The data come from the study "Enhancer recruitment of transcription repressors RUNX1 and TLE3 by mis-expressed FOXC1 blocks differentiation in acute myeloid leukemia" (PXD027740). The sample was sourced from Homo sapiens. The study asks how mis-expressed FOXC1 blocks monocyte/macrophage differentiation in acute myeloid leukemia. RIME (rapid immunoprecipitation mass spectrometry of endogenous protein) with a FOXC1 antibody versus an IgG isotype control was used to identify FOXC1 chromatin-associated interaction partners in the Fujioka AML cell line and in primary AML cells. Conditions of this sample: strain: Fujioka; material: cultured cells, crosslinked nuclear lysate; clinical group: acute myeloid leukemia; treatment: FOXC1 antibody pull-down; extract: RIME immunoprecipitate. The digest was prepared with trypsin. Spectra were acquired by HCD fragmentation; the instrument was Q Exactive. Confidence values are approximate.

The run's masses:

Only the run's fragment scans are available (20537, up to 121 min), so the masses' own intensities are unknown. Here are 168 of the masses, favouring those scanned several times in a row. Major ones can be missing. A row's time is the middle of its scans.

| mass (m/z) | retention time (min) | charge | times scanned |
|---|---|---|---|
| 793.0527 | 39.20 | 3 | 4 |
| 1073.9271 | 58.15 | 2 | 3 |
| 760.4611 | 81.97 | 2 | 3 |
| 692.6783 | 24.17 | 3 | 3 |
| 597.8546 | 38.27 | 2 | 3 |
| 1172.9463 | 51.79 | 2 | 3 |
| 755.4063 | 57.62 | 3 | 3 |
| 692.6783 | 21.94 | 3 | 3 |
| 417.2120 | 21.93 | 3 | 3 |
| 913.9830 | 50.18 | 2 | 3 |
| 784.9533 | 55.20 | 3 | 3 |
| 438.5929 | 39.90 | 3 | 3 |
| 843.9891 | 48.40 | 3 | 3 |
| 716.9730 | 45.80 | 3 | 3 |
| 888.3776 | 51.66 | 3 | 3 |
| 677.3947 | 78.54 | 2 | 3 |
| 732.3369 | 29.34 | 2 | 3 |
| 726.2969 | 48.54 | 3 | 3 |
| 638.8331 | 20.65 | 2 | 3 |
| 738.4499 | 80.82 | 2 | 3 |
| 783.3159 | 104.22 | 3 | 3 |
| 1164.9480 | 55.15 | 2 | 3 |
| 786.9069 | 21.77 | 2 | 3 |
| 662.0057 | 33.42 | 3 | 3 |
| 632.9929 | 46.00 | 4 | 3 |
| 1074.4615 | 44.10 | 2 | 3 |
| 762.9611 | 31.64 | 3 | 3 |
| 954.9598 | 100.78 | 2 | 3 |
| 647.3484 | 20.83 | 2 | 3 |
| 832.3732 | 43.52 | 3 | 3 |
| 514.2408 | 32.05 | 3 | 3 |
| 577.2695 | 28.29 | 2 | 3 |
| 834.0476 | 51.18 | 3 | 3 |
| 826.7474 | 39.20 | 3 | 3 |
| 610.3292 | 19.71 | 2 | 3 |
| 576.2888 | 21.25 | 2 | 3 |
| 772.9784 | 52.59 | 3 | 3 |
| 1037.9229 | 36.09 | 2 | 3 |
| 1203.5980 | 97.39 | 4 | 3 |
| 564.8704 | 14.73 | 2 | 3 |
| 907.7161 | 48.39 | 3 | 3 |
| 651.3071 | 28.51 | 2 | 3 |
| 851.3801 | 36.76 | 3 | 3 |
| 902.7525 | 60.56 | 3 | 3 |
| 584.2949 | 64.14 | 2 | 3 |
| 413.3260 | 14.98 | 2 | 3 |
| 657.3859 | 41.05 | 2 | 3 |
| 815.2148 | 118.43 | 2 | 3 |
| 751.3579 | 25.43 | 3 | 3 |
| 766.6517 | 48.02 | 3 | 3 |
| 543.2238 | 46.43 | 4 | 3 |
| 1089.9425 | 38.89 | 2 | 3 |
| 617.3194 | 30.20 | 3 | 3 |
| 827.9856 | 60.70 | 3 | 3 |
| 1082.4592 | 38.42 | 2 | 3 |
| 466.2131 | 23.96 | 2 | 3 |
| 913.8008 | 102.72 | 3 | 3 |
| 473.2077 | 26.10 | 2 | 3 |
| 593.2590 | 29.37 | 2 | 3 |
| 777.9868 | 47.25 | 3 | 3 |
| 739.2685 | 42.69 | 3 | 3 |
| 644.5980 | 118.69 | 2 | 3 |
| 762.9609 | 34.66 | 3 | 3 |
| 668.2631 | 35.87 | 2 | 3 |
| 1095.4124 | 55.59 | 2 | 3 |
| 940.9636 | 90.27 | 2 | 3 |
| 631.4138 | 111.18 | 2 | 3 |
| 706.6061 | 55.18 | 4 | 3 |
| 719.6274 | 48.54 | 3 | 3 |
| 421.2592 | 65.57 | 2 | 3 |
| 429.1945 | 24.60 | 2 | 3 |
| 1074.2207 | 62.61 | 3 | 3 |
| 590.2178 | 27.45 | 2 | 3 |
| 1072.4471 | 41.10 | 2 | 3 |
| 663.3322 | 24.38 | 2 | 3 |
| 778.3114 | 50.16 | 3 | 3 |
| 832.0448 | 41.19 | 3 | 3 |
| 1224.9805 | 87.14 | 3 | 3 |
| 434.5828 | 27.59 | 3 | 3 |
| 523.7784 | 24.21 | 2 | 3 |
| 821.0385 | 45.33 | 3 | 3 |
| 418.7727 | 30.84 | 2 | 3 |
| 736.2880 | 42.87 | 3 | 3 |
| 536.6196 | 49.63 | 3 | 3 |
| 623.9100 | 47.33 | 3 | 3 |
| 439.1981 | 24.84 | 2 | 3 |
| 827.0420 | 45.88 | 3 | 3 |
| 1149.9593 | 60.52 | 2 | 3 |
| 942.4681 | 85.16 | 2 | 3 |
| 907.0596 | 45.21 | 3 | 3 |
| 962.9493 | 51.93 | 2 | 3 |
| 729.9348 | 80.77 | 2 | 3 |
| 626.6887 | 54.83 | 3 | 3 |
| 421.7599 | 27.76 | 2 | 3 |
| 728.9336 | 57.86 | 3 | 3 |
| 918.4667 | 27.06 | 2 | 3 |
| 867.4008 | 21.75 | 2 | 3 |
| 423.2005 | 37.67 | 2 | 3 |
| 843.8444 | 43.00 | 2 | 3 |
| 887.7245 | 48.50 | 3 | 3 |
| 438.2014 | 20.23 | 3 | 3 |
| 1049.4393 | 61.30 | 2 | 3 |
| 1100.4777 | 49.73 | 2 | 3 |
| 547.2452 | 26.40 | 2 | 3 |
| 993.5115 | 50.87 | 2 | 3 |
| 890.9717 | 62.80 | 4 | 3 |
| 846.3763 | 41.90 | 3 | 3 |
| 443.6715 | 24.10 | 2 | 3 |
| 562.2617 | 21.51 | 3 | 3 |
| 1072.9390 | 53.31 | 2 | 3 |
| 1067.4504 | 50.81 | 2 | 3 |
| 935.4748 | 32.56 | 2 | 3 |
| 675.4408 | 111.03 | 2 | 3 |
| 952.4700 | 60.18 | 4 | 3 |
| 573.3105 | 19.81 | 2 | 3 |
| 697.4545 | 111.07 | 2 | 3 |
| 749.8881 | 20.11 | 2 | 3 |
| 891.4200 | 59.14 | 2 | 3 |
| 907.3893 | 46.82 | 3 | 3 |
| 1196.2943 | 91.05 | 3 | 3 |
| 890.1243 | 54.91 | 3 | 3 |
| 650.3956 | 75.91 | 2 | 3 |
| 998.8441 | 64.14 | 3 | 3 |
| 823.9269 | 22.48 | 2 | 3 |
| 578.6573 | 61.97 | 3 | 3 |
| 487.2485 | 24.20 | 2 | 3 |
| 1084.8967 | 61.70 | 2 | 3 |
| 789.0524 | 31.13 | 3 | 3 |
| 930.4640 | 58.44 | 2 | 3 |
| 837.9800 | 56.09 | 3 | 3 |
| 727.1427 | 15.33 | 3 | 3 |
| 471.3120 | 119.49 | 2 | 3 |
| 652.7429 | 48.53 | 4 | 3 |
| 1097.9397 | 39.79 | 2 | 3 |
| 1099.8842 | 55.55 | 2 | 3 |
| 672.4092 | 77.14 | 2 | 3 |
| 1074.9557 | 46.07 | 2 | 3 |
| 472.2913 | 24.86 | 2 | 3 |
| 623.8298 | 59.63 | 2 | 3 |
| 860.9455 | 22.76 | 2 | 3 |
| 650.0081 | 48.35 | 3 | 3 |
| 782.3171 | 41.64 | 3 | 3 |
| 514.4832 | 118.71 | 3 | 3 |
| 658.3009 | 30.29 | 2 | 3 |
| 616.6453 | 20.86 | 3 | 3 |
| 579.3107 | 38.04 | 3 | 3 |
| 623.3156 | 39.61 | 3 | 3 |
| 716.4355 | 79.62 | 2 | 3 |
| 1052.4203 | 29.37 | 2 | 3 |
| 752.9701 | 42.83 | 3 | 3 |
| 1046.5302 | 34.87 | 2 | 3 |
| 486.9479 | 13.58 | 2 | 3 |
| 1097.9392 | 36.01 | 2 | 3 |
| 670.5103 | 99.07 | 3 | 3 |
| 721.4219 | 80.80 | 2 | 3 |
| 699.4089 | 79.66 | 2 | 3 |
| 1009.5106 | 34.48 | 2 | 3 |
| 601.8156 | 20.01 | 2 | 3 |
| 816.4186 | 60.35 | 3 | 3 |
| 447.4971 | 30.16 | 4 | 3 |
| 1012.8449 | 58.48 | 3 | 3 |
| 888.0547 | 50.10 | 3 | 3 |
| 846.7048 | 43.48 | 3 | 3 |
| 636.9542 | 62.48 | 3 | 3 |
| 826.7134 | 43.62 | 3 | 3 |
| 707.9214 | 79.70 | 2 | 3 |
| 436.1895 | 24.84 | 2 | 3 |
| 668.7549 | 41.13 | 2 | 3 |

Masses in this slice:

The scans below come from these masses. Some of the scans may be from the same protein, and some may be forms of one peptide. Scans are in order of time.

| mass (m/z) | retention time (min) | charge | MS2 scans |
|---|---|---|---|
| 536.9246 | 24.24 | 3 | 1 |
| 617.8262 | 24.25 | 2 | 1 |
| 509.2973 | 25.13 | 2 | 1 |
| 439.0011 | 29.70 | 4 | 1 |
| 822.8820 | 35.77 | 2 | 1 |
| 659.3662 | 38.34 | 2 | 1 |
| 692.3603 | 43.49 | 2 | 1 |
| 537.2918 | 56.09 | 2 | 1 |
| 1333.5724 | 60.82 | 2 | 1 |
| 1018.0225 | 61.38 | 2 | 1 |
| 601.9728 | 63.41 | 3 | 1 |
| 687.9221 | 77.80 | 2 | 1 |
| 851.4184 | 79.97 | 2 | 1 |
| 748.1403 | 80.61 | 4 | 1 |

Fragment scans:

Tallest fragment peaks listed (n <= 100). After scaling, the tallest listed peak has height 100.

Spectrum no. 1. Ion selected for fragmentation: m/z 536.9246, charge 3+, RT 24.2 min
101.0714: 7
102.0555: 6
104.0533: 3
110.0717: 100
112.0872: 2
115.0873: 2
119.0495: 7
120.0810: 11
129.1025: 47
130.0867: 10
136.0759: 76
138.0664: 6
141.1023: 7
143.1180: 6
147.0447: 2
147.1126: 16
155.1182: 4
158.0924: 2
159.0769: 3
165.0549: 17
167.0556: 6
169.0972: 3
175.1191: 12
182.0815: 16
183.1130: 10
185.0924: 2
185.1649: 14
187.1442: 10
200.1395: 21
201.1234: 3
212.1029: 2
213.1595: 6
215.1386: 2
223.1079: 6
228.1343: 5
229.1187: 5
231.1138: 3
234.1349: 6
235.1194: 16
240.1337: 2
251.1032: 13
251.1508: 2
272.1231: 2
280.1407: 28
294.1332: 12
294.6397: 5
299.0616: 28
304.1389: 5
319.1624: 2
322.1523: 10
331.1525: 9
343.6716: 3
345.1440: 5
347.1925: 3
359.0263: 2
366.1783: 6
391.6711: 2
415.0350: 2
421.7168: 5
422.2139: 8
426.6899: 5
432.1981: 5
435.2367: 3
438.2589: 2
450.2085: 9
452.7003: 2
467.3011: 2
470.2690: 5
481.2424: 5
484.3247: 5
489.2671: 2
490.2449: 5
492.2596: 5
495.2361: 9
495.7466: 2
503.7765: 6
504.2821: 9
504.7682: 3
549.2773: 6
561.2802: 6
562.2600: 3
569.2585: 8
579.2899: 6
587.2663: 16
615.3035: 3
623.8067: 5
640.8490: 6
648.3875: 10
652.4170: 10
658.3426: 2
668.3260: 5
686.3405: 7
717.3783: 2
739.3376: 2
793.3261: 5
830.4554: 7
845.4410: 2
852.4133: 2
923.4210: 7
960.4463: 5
Shortlist:
* HPNTHVPSHLGSYY | confident
From: Friend leukemia integration 1 transcription factor (FLI1, Q01543)
Marked peaks:
ion	m/z
y1	182.0815
y2	345.1440
y6	739.3376
y8	923.4210
b2	235.1194
b4	450.2085
b5	587.2663
b5++	294.1332
b6	686.3405
b6++	343.6716
b3-H2O	331.1525
b4-H2O	432.1981
b5-H2O	569.2585
b6-H2O	668.3260
b8-H2O	852.4133
b9-H2O++	495.2361
b12-H2O++	623.8067
a4	422.2139
a6	658.3426
internal-PSH-H2O	304.1389
internal-PSH	322.1523
internal-THVP	435.2367
internal-PNTHV	549.2773
internal-PSHLGS	579.2899
imm H	110.0717
imm Y	136.0759

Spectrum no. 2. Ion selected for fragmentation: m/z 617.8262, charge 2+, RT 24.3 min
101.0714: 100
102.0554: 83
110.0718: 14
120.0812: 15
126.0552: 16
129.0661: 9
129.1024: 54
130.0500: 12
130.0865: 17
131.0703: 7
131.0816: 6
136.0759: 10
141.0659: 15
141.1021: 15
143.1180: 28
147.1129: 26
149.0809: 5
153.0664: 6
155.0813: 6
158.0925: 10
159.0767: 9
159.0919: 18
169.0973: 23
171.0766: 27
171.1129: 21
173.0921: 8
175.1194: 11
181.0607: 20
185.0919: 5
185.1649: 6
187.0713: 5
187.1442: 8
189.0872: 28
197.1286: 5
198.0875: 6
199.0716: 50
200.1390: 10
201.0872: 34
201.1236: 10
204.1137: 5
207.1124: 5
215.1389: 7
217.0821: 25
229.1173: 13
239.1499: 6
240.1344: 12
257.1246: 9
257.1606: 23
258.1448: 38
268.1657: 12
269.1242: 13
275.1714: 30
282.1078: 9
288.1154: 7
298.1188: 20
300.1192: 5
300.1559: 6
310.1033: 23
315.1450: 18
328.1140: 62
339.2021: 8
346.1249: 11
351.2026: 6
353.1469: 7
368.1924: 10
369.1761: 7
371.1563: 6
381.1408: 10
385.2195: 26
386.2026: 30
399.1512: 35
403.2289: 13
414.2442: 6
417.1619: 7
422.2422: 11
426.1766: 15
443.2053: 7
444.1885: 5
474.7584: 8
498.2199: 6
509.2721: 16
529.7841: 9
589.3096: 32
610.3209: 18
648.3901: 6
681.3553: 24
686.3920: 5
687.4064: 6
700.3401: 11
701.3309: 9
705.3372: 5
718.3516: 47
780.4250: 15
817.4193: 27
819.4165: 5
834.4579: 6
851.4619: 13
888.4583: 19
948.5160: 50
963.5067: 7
Shortlist:
* ASQPAVATSFQK | confident
From: Transcriptional activator Myb (MYB, P10242)
Marked peaks:
ion	m/z
y1	147.1129
y2	275.1714
y3	422.2422
y4	509.2721
y5	610.3209
y6	681.3553
y7	780.4250
y8	851.4619
y9	948.5160
y9++	474.7584
b2	159.0767
y1-H2O	129.1024
y1-NH3	130.0865
y2-H2O	257.1606
y2-NH3	258.1448
y10-H2O++	529.7841
b2-H2O	141.0659
b3-H2O	269.1242
a2	131.0816
imm Q	101.0714
imm F	120.0812
Looks chimeric with: ESEAVEWQQK [z=2] - b2 217.0821, b3 346.1249, y3 403.2289, b4 417.1619, y4 589.3096, y5 718.3516, y6 817.4193, y7 888.4583

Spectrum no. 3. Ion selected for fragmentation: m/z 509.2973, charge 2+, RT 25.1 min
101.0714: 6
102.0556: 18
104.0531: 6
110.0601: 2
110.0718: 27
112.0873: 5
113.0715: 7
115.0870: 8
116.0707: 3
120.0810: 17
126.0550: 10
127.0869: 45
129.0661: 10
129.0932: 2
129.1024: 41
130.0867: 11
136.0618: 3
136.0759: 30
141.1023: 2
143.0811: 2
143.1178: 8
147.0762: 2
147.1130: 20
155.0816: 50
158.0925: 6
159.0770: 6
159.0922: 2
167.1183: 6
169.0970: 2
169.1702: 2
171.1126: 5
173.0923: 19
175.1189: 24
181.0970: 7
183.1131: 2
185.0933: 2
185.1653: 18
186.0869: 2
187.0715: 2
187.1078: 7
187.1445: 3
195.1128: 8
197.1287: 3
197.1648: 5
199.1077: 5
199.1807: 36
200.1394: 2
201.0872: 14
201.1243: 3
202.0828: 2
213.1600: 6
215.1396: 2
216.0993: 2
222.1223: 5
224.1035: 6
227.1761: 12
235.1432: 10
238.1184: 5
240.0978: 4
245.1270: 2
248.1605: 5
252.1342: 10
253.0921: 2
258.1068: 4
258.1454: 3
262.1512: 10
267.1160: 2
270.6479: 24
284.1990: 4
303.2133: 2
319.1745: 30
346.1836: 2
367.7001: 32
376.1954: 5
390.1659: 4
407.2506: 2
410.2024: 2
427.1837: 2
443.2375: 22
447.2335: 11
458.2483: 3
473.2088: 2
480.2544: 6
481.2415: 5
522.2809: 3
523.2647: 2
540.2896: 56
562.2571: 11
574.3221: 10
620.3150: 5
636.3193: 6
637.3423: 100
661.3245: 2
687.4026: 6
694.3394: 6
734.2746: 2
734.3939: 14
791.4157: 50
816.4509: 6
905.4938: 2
Shortlist:
* LLGPPPPGGGR | confident
From: Pre-B-cell leukemia transcription factor 2 (PBX2, P40425)
Marked peaks:
ion	m/z
y1	175.1189
y4	346.1836
y5	443.2375
y5++	222.1223
y6	540.2896
y6++	270.6479
y7	637.3423
y7++	319.1745
y8	734.3939
y8++	367.7001
y9	791.4157
b2	227.1761
b3	284.1990
y1-NH3	158.0925
y6-NH3	523.2647
y7-NH3	620.3150
a2	199.1807
internal-GP-CO	127.0869
internal-LG-CO	143.1178
internal-GP	155.0816
internal-PP-CO	167.1183
internal-LG	171.1126
internal-PP	195.1128
internal-GPP	252.1342
imm R-NH3	112.0873

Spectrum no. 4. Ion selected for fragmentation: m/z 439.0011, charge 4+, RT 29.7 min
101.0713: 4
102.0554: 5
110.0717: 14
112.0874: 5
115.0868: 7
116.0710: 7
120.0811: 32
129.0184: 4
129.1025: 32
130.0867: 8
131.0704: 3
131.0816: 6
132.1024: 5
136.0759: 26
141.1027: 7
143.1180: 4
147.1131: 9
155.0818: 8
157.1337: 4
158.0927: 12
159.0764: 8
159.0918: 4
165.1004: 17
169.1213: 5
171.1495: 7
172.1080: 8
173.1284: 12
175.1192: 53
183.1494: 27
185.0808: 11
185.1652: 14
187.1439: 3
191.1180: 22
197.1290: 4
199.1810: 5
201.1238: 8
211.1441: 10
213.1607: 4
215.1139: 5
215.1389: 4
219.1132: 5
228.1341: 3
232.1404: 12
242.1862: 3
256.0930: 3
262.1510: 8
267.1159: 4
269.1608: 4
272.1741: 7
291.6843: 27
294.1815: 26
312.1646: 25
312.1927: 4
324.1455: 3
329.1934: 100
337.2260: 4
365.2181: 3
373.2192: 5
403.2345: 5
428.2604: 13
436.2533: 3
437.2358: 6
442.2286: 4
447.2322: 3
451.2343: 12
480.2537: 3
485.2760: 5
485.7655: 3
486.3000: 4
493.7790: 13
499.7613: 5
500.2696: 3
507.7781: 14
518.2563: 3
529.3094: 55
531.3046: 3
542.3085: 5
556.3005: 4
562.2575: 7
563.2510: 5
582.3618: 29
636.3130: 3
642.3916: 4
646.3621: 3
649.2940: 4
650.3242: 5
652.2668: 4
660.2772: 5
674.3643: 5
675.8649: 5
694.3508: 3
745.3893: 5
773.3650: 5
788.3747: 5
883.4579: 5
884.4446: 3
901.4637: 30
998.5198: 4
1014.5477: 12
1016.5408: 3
Shortlist:
* IKKEEDSAIPITVPGR | confident
From: AT-rich interactive domain-containing protein 3A (ARID3A, Q99856)
Marked peaks:
ion	m/z
y1	175.1192
y2	232.1404
y3	329.1934
y3++	165.1004
y4	428.2604
y5	529.3094
y6	642.3916
b2	242.1862
b8	901.4637
b8++	451.2343
b9	1014.5477
b9++	507.7781
b10++	556.3005
y1-NH3	158.0927
y2-NH3	215.1139
y3-NH3	312.1646
b8-H2O	883.4579
b8-NH3	884.4446
b8-H2O++	442.2286
internal-PIT-H2O	294.1815
internal-PIT	312.1927
imm E	102.0554
imm R-NH3	112.0874

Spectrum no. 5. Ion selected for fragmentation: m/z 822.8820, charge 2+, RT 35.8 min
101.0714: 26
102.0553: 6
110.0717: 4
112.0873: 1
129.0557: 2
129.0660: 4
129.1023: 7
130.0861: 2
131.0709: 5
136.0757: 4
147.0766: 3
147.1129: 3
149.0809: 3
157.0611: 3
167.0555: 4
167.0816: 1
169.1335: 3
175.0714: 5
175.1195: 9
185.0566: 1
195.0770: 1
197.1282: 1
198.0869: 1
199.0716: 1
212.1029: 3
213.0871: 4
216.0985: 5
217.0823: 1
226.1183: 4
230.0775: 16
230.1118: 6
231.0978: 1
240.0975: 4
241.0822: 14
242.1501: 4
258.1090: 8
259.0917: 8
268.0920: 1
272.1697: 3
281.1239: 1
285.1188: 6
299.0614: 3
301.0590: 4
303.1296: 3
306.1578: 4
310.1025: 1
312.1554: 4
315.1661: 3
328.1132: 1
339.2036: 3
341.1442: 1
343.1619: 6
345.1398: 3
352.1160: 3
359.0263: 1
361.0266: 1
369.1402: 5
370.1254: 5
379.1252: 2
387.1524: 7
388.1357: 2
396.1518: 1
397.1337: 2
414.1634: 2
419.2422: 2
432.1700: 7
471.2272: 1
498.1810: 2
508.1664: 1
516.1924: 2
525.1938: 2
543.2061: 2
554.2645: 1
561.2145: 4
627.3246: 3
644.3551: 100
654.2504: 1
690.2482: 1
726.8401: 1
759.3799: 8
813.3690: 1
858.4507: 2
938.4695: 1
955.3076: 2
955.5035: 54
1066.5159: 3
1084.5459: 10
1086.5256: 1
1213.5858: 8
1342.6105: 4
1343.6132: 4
Shortlist:
* SSQEEEPVDPQLMR | confident
From: Pre-B-cell leukemia transcription factor 2 (PBX2, P40425)
Marked peaks:
ion	m/z
y1	175.1195
y2	306.1578
y3	419.2422
y5	644.3551
y6	759.3799
y7	858.4507
y8	955.5035
y9	1084.5459
y10	1213.5858
b2	175.0714
b3	303.1296
b4	432.1700
b5	561.2145
y5-NH3	627.3246
y8-NH3	938.4695
y12-H2O++	726.8401
b2-H2O	157.0611
b3-H2O	285.1188
b4-H2O	414.1634
b5-H2O	543.2061
a2	147.0766
internal-PV-CO	169.1335
internal-PV	197.1282
internal-SQ-H2O	198.0869
internal-DP	213.0871
internal-SQ	216.0985
internal-PQ	226.1183
internal-QE-CO	230.1118
internal-EE-CO	231.0978
internal-QE-H2O	240.0975
internal-EE-H2O	241.0822
internal-QL	242.1501
internal-QE	258.1090
internal-EE	259.0917
internal-PVD	312.1554
internal-PQL	339.2036
internal-DPQ	341.1442
internal-SQE	345.1398
internal-QEE-H2O	369.1402
internal-EEE-H2O	370.1254
internal-QEE	387.1524
internal-EEE	388.1357
internal-QEEE	516.1924
imm Q	101.0714
imm E	102.0553
imm R-NH3	112.0873

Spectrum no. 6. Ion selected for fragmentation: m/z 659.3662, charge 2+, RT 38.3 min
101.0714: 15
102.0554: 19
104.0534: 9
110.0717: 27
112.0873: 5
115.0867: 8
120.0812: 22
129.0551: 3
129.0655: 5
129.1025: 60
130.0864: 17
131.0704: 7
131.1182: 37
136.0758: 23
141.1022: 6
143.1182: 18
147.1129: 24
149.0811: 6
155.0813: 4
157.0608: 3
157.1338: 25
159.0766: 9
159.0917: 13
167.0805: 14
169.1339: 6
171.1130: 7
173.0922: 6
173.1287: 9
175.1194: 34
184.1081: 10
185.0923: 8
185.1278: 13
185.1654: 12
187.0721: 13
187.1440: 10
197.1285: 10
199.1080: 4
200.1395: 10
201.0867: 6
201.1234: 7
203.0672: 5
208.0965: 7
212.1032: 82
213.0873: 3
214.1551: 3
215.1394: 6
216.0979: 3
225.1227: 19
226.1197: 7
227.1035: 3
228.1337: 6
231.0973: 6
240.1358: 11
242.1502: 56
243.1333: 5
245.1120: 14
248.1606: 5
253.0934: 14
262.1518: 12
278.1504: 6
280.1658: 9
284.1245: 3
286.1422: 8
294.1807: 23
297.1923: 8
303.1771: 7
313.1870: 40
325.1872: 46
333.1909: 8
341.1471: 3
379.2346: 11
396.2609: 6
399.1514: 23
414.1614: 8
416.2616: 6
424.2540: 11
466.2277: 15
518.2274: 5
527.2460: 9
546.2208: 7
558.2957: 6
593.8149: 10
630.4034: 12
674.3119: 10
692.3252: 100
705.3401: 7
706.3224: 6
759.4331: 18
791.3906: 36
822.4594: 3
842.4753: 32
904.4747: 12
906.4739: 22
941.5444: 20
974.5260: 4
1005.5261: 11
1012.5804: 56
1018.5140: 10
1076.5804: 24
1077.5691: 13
Shortlist:
* LQAVM(+15.99)ETLLQR | confident
From: AT-rich interactive domain-containing protein 3A (ARID3A, Q99856)
Marked peaks:
ion	m/z
y1	175.1194
y2	303.1771
y3	416.2616
y6	759.4331
y7	906.4739
y9	1076.5804
b2	242.1502
b3	313.1870
y7-CH4SO	842.4753
y8-CH4SO	941.5444
y9-CH4SO	1012.5804
y10-H2O++	593.8149
b2-NH3	225.1227
a2	214.1551
imm Q	101.0714
imm E	102.0554
imm M	104.0534
imm R-NH3	112.0873

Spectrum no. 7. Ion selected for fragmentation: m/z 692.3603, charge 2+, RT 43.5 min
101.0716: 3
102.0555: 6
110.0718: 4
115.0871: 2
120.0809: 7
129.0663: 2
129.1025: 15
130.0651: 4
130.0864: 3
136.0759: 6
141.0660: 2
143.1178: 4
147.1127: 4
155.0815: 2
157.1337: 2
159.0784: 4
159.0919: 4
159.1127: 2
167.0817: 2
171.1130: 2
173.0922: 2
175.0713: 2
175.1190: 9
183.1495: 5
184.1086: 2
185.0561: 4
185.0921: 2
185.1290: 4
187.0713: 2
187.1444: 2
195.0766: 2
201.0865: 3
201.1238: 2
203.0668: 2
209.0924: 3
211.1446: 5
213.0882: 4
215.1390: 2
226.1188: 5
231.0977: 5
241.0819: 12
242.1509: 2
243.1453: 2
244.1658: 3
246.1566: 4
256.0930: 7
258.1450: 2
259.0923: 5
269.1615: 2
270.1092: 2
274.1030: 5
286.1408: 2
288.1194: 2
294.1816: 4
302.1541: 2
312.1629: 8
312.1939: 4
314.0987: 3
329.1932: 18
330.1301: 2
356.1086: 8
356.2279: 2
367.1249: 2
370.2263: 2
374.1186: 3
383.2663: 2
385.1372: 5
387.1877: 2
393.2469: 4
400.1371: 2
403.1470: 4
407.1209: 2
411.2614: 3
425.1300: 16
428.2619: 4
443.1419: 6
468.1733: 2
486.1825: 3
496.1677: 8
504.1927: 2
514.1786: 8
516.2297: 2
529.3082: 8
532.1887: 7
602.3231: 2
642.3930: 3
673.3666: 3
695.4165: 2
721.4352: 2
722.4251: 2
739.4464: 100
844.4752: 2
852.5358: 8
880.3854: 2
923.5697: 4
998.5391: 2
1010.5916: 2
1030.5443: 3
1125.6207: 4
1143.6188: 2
Compared with scan 4, the neutral mass is about 369.27 Da lighter. The peaks in common include that scan's y1, y3, y4, y5 and y6. Shifted by that mass: scan 4's b8 to 532.1887 (b5 here).
Shortlist:
* EEDSAIPITVPGR | confident
From: AT-rich interactive domain-containing protein 3A (ARID3A, Q99856)
Marked peaks:
ion	m/z
y1	175.1190
y3	329.1932
y4	428.2619
y5	529.3082
y6	642.3930
y7	739.4464
y7++	370.2263
y8	852.5358
y9	923.5697
y10	1010.5916
y11	1125.6207
b2	259.0923
b3	374.1186
b5	532.1887
y3-NH3	312.1629
y7-H2O	721.4352
y7-NH3	722.4251
b2-H2O	241.0819
b3-H2O	356.1086
b4-H2O	443.1419
b5-H2O	514.1786
a1	102.0555
a2	231.0977
a5	504.1927
internal-PG	155.0815
internal-AI-CO	157.1337
internal-DS-CO	175.0713
internal-IP-CO	183.1495
internal-DS-H2O	185.0561
internal-AI	185.1290
internal-IT-CO	187.1444
internal-TV	201.1238
internal-DS	203.0668
internal-IP	211.1446
internal-IT	215.1390
internal-DSA-H2O	256.0930
internal-DSA	274.1030
internal-PIT-H2O	294.1816
internal-PIT	312.1939
internal-DSAI	387.1877
internal-EDSA	403.1470
internal-PITV	411.2614

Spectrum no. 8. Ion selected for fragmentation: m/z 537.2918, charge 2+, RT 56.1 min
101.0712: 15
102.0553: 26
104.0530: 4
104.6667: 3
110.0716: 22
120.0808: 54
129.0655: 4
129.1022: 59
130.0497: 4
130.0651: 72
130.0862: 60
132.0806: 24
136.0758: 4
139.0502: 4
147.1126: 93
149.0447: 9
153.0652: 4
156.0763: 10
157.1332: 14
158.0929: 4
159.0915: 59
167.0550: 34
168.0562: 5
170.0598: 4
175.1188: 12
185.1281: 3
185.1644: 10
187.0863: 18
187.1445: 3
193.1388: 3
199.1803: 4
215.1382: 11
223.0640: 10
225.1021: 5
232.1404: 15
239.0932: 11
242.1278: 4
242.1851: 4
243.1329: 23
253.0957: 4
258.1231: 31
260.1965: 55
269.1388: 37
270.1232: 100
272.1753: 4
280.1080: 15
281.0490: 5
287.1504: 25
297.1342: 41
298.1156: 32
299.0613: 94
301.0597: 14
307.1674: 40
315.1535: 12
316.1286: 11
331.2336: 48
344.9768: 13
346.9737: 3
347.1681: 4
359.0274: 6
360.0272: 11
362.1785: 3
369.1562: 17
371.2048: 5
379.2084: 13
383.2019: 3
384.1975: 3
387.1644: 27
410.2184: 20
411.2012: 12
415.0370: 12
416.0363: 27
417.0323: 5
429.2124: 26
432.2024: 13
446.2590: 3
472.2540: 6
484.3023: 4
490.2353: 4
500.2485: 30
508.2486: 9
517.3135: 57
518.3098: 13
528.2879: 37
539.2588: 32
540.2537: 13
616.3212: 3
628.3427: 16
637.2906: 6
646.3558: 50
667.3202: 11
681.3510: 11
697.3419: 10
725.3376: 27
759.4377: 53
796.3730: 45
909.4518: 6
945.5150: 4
Shortlist:
* QWLEWAIK | confident
From: Friend leukemia integration 1 transcription factor (FLI1, Q01543)
Marked peaks:
ion	m/z
y1	147.1126
y2	260.1965
y3	331.2336
y4	517.3135
y5	646.3558
y6	759.4377
y7	945.5150
y1-H2O	129.1022
y1-NH3	130.0862
y2-H2O	242.1851
y5-H2O	628.3427
b2-H2O	297.1342
b2-NH3	298.1156
b3-H2O	410.2184
b3-NH3	411.2012
b4-H2O	539.2588
b5-H2O	725.3376
b6-H2O	796.3730
b7-H2O	909.4518
a1	101.0712
a2	287.1504
precursor-H2O++	528.2879
internal-AI-CO	157.1332
internal-AI	185.1281
internal-LE-CO	215.1382
internal-LE	243.1329
internal-WA	258.1231
internal-EW	316.1286
internal-EWA-H2O	369.1562
internal-WAI	371.2048
internal-EWA	387.1644
internal-WLE	429.2124
internal-LEWA	500.2485
imm E	102.0553
imm W	159.0915

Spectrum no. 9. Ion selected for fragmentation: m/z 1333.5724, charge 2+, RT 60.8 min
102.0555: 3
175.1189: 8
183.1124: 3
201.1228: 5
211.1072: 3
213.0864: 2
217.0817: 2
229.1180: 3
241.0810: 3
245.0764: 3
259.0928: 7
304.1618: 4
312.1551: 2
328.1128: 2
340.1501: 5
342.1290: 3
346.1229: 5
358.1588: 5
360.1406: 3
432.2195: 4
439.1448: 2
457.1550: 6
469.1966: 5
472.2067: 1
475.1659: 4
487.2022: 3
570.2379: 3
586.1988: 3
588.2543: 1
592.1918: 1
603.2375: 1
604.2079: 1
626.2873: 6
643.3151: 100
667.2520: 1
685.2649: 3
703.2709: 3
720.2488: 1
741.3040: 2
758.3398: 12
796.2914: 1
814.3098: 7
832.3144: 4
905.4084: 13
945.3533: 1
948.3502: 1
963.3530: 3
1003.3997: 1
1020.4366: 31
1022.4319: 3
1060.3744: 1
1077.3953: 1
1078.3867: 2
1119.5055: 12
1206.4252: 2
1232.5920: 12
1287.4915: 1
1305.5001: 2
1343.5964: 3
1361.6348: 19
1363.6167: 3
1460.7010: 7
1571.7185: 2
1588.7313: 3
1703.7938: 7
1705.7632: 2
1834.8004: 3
Shortlist:
* EVEETDEMDQVELVDFDPNQER | confident
From: DnaJ homolog subfamily A member 1 (DNAJA1, P31689)
Marked peaks:
ion	m/z
y1	175.1189
y2	304.1618
y3	432.2195
y5	643.3151
y6	758.3398
y7	905.4084
y8	1020.4366
y9	1119.5055
y10	1232.5920
y11	1361.6348
y12	1460.7010
y14	1703.7938
y15	1834.8004
b2	229.1180
b3	358.1588
b4	487.2022
b5	588.2543
b6	703.2709
b7	832.3144
b8	963.3530
b9	1078.3867
b11	1305.5001
y5-NH3	626.2873
y6-NH3	741.3040
y8-NH3	1003.3997
y13-NH3	1571.7185
b2-H2O	211.1072
b3-H2O	340.1501
b4-H2O	469.1966
b5-H2O	570.2379
b6-H2O	685.2649
b7-H2O	814.3098
b8-H2O	945.3533
b9-H2O	1060.3744
b11-H2O	1287.4915
a1	102.0555
a2	201.1228
internal-DP	213.0864
internal-TD	217.0817
internal-EE-H2O	241.0810
internal-DE	245.0764
internal-EE	259.0928
internal-ETD-H2O	328.1128
internal-EET-H2O	342.1290
internal-ETD	346.1229
internal-EET	360.1406
internal-DQVE	472.2067
internal-EETD	475.1659

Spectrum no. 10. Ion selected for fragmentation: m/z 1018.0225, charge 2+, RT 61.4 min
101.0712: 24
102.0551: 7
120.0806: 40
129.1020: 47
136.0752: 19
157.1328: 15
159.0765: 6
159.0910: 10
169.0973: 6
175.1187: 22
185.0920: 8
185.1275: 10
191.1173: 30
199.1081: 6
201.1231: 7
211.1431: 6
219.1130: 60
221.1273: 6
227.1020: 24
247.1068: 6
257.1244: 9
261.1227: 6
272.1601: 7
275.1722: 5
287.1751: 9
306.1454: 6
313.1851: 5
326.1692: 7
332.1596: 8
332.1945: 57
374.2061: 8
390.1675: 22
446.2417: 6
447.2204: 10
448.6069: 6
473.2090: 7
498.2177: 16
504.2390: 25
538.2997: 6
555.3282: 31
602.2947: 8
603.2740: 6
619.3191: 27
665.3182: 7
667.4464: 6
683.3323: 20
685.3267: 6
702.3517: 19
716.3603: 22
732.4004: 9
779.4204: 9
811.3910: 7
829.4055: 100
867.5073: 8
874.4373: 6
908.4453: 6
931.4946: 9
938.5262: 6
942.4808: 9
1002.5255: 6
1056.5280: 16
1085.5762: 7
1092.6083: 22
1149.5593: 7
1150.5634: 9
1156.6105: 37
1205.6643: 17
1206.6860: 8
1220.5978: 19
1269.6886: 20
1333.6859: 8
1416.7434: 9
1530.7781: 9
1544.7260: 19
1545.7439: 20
Shortlist:
* ALQQNFLAM(+15.99)AAQLPM(+15.99)SIR | fairly confident
From: AT-rich interactive domain-containing protein 3A (ARID3A, Q99856)
Marked peaks:
ion	m/z
y1	175.1187
y5	619.3191
y6	732.4004
y8	931.4946
y9	1002.5255
y10	1149.5593
y11	1220.5978
y12	1333.6859
b2	185.1275
b3	313.1851
b6	702.3517
y5-NH3	602.2947
y10-CH4SO	1085.5762
y11-CH4SO	1156.6105
y12-CH4SO	1269.6886
b6-NH3	685.3267
a2	157.1328
imm Q	101.0712
imm F	120.0806
y10 isotope	1150.5634

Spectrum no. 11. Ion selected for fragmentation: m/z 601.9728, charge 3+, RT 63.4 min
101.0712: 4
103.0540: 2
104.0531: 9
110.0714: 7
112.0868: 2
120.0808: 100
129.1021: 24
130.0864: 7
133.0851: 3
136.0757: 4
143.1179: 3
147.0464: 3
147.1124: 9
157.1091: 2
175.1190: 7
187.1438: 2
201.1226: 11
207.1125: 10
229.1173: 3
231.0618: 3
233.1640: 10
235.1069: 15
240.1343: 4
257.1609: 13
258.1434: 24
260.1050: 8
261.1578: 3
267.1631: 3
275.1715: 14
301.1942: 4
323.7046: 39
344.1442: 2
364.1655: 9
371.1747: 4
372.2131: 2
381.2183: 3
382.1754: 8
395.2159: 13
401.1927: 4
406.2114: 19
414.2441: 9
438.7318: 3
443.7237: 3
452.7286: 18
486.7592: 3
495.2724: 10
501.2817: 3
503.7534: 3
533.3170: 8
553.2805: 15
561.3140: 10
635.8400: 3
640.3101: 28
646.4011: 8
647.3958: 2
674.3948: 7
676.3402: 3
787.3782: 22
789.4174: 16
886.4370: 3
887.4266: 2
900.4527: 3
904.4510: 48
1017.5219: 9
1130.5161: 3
Shortlist:
* RKEFLDDLFSFMQK | confident
From: AT-rich interactive domain-containing protein 3A (ARID3A, Q99856) (or a close relative)
Marked peaks:
ion	m/z
y1	147.1124
y2	275.1715
y3	406.2114
y4	553.2805
y5	640.3101
y6	787.3782
y7	900.4527
y9	1130.5161
b3	414.2441
b4	561.3140
b5	674.3948
b6	789.4174
b6++	395.2159
b7	904.4510
b7++	452.7286
y1-H2O	129.1021
y1-NH3	130.0864
y2-H2O	257.1609
y2-NH3	258.1434
b7-H2O	886.4370
b7-NH3	887.4266
b7-H2O++	443.7237
a4	533.3170
a5	646.4011
internal-LD-CO	201.1226
internal-FS-CO	207.1125
internal-LD	229.1173
internal-DD	231.0618
internal-FL-CO	233.1640
internal-FS	235.1069
internal-MQ	260.1050
internal-FL	261.1578
internal-LDD	344.1442
internal-FSF-H2O	364.1655
internal-FSF	382.1754
imm Q	101.0712
imm M	104.0531
imm R-NH3	112.0868
imm F	120.0808

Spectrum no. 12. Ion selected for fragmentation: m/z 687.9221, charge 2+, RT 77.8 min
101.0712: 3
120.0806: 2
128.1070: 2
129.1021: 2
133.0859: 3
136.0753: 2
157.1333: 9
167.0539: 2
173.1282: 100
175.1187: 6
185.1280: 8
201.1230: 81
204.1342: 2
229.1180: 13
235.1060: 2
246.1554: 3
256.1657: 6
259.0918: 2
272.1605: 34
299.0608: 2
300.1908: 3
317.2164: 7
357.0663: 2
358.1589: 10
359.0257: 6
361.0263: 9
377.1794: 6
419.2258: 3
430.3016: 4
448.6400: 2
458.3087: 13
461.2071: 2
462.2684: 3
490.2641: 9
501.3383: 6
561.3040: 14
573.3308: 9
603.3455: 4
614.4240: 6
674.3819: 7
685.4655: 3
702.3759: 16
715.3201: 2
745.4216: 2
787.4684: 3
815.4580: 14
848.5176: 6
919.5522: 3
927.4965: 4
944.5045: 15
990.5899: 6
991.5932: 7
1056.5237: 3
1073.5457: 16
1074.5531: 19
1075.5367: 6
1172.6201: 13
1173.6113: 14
Shortlist:
* TVAIAAYALALLGK | confident
From: Complement C3 (C3, Q2UVX4, Bos taurus), a common contaminant
Marked peaks:
ion	m/z
y2	204.1342
y3	317.2164
y4	430.3016
y5	501.3383
y6	614.4240
y7	685.4655
y8	848.5176
y9	919.5522
y10	990.5899
b2	201.1230
b3	272.1605
y1-H2O	129.1021
y3-NH3	300.1908
a2	173.1282
internal-AI-CO	157.1333
internal-AI	185.1280
internal-AY	235.1060
internal-AIA	256.1657
internal-AAYA	377.1794
internal-IAAY	419.2258
imm Y	136.0753
y10 isotope	991.5932

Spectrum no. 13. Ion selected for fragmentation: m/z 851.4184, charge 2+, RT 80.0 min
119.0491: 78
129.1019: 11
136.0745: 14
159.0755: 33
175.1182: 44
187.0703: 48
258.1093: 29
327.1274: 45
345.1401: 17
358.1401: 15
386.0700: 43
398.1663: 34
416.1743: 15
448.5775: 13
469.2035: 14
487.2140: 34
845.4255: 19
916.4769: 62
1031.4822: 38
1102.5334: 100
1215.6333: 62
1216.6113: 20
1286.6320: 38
Shortlist:
* DAASAALADAAEELLDR | confident
From: Glutamate-rich protein 1 (ERICH1, Q86X53)
Marked peaks:
ion	m/z
y1	175.1182
y7	845.4255
y8	916.4769
y9	1031.4822
y10	1102.5334
y11	1215.6333
b2	187.0703
b3	258.1093
b4	345.1401
b5	416.1743
b6	487.2140
b4-H2O	327.1274
b5-H2O	398.1663
b6-H2O	469.2035
a2	159.0755

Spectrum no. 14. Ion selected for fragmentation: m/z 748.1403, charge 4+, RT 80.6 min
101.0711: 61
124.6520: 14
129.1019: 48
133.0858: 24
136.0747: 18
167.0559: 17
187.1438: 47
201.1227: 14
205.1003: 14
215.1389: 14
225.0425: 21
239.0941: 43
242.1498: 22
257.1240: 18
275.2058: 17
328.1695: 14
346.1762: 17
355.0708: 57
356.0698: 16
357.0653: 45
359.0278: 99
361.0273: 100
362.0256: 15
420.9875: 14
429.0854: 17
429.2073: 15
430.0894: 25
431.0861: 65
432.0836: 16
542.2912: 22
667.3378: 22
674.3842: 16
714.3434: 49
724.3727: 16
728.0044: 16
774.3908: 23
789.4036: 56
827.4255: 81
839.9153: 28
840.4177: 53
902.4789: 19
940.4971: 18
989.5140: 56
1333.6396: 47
Shortlist:
* GKQDIGDILQQIMTITDQSLDEAQAKK with an M+2 precursor | fairly confident
From: Pre-B-cell leukemia transcription factor 2 (PBX2, P40425)
Marked peaks:
ion	m/z
y2	275.2058
y6	674.3842
y7	789.4036
y8	902.4789
y9	989.5140
y12	1333.6396
y12++	667.3378
y14++	774.3908
y15++	839.9153
b4	429.2073
b5	542.2912
b7	714.3434
b8	827.4255
b9	940.4971
y1-H2O	129.1019
internal-IMT-H2O	328.1695
internal-IMT	346.1762
imm Q	101.0711
y15++ isotope	840.4177

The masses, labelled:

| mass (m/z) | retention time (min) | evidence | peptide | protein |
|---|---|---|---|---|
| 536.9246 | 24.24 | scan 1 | HPNTHVPSHLGSYY | FLI1 |
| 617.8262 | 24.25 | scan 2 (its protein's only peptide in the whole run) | ASQPAVATSFQK | MYB (rests on one peptide) |
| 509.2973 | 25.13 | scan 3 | LLGPPPPGGGR | PBX2 |
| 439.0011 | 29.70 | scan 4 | IKKEEDSAIPITVPGR | ARID3A |
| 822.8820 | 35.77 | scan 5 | SSQEEEPVDPQLMR | PBX2 |
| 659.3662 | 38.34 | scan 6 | LQAVM(+15.99)ETLLQR | ARID3A |
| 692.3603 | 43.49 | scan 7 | EEDSAIPITVPGR | ARID3A |
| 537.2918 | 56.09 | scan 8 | QWLEWAIK | FLI1 |
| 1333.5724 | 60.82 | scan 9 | EVEETDEMDQVELVDFDPNQER | DNAJA1 |
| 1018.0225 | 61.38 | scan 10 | ALQQNFLAM(+15.99)AAQLPM(+15.99)SIR | ARID3A |
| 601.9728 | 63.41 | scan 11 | RKEFLDDLFSFMQK | ARID3A (or a close relative) |
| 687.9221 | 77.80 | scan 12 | TVAIAAYALALLGK | C3 of Bos taurus, a contaminant |
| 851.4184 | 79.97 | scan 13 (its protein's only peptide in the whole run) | DAASAALADAAEELLDR | ERICH1 (rests on one peptide) |
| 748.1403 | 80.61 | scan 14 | GKQDIGDILQQIMTITDQSLDEAQAKK with an M+2 precursor | PBX2 |

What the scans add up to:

- Scans 1 and 8: 2 peptides of Friend leukemia integration 1 transcription factor (FLI1, Q01543). These scans cover residues 140-147 and 439-452 of its 452 residues.
- Scans 3, 5 and 14: 3 peptides of Pre-B-cell leukemia transcription factor 2 (PBX2, P40425). These scans cover residues 5-15, 49-75 and 104-117 of its 430 residues.
- Scans 4, 6, 7, 10 and 11: 5 peptides of AT-rich interactive domain-containing protein 3A (ARID3A, Q99856). These scans cover residues 3-13, 241-254, 397-412 and 477-494 of its 593 residues. 1 of the peptides could also come from a close relative.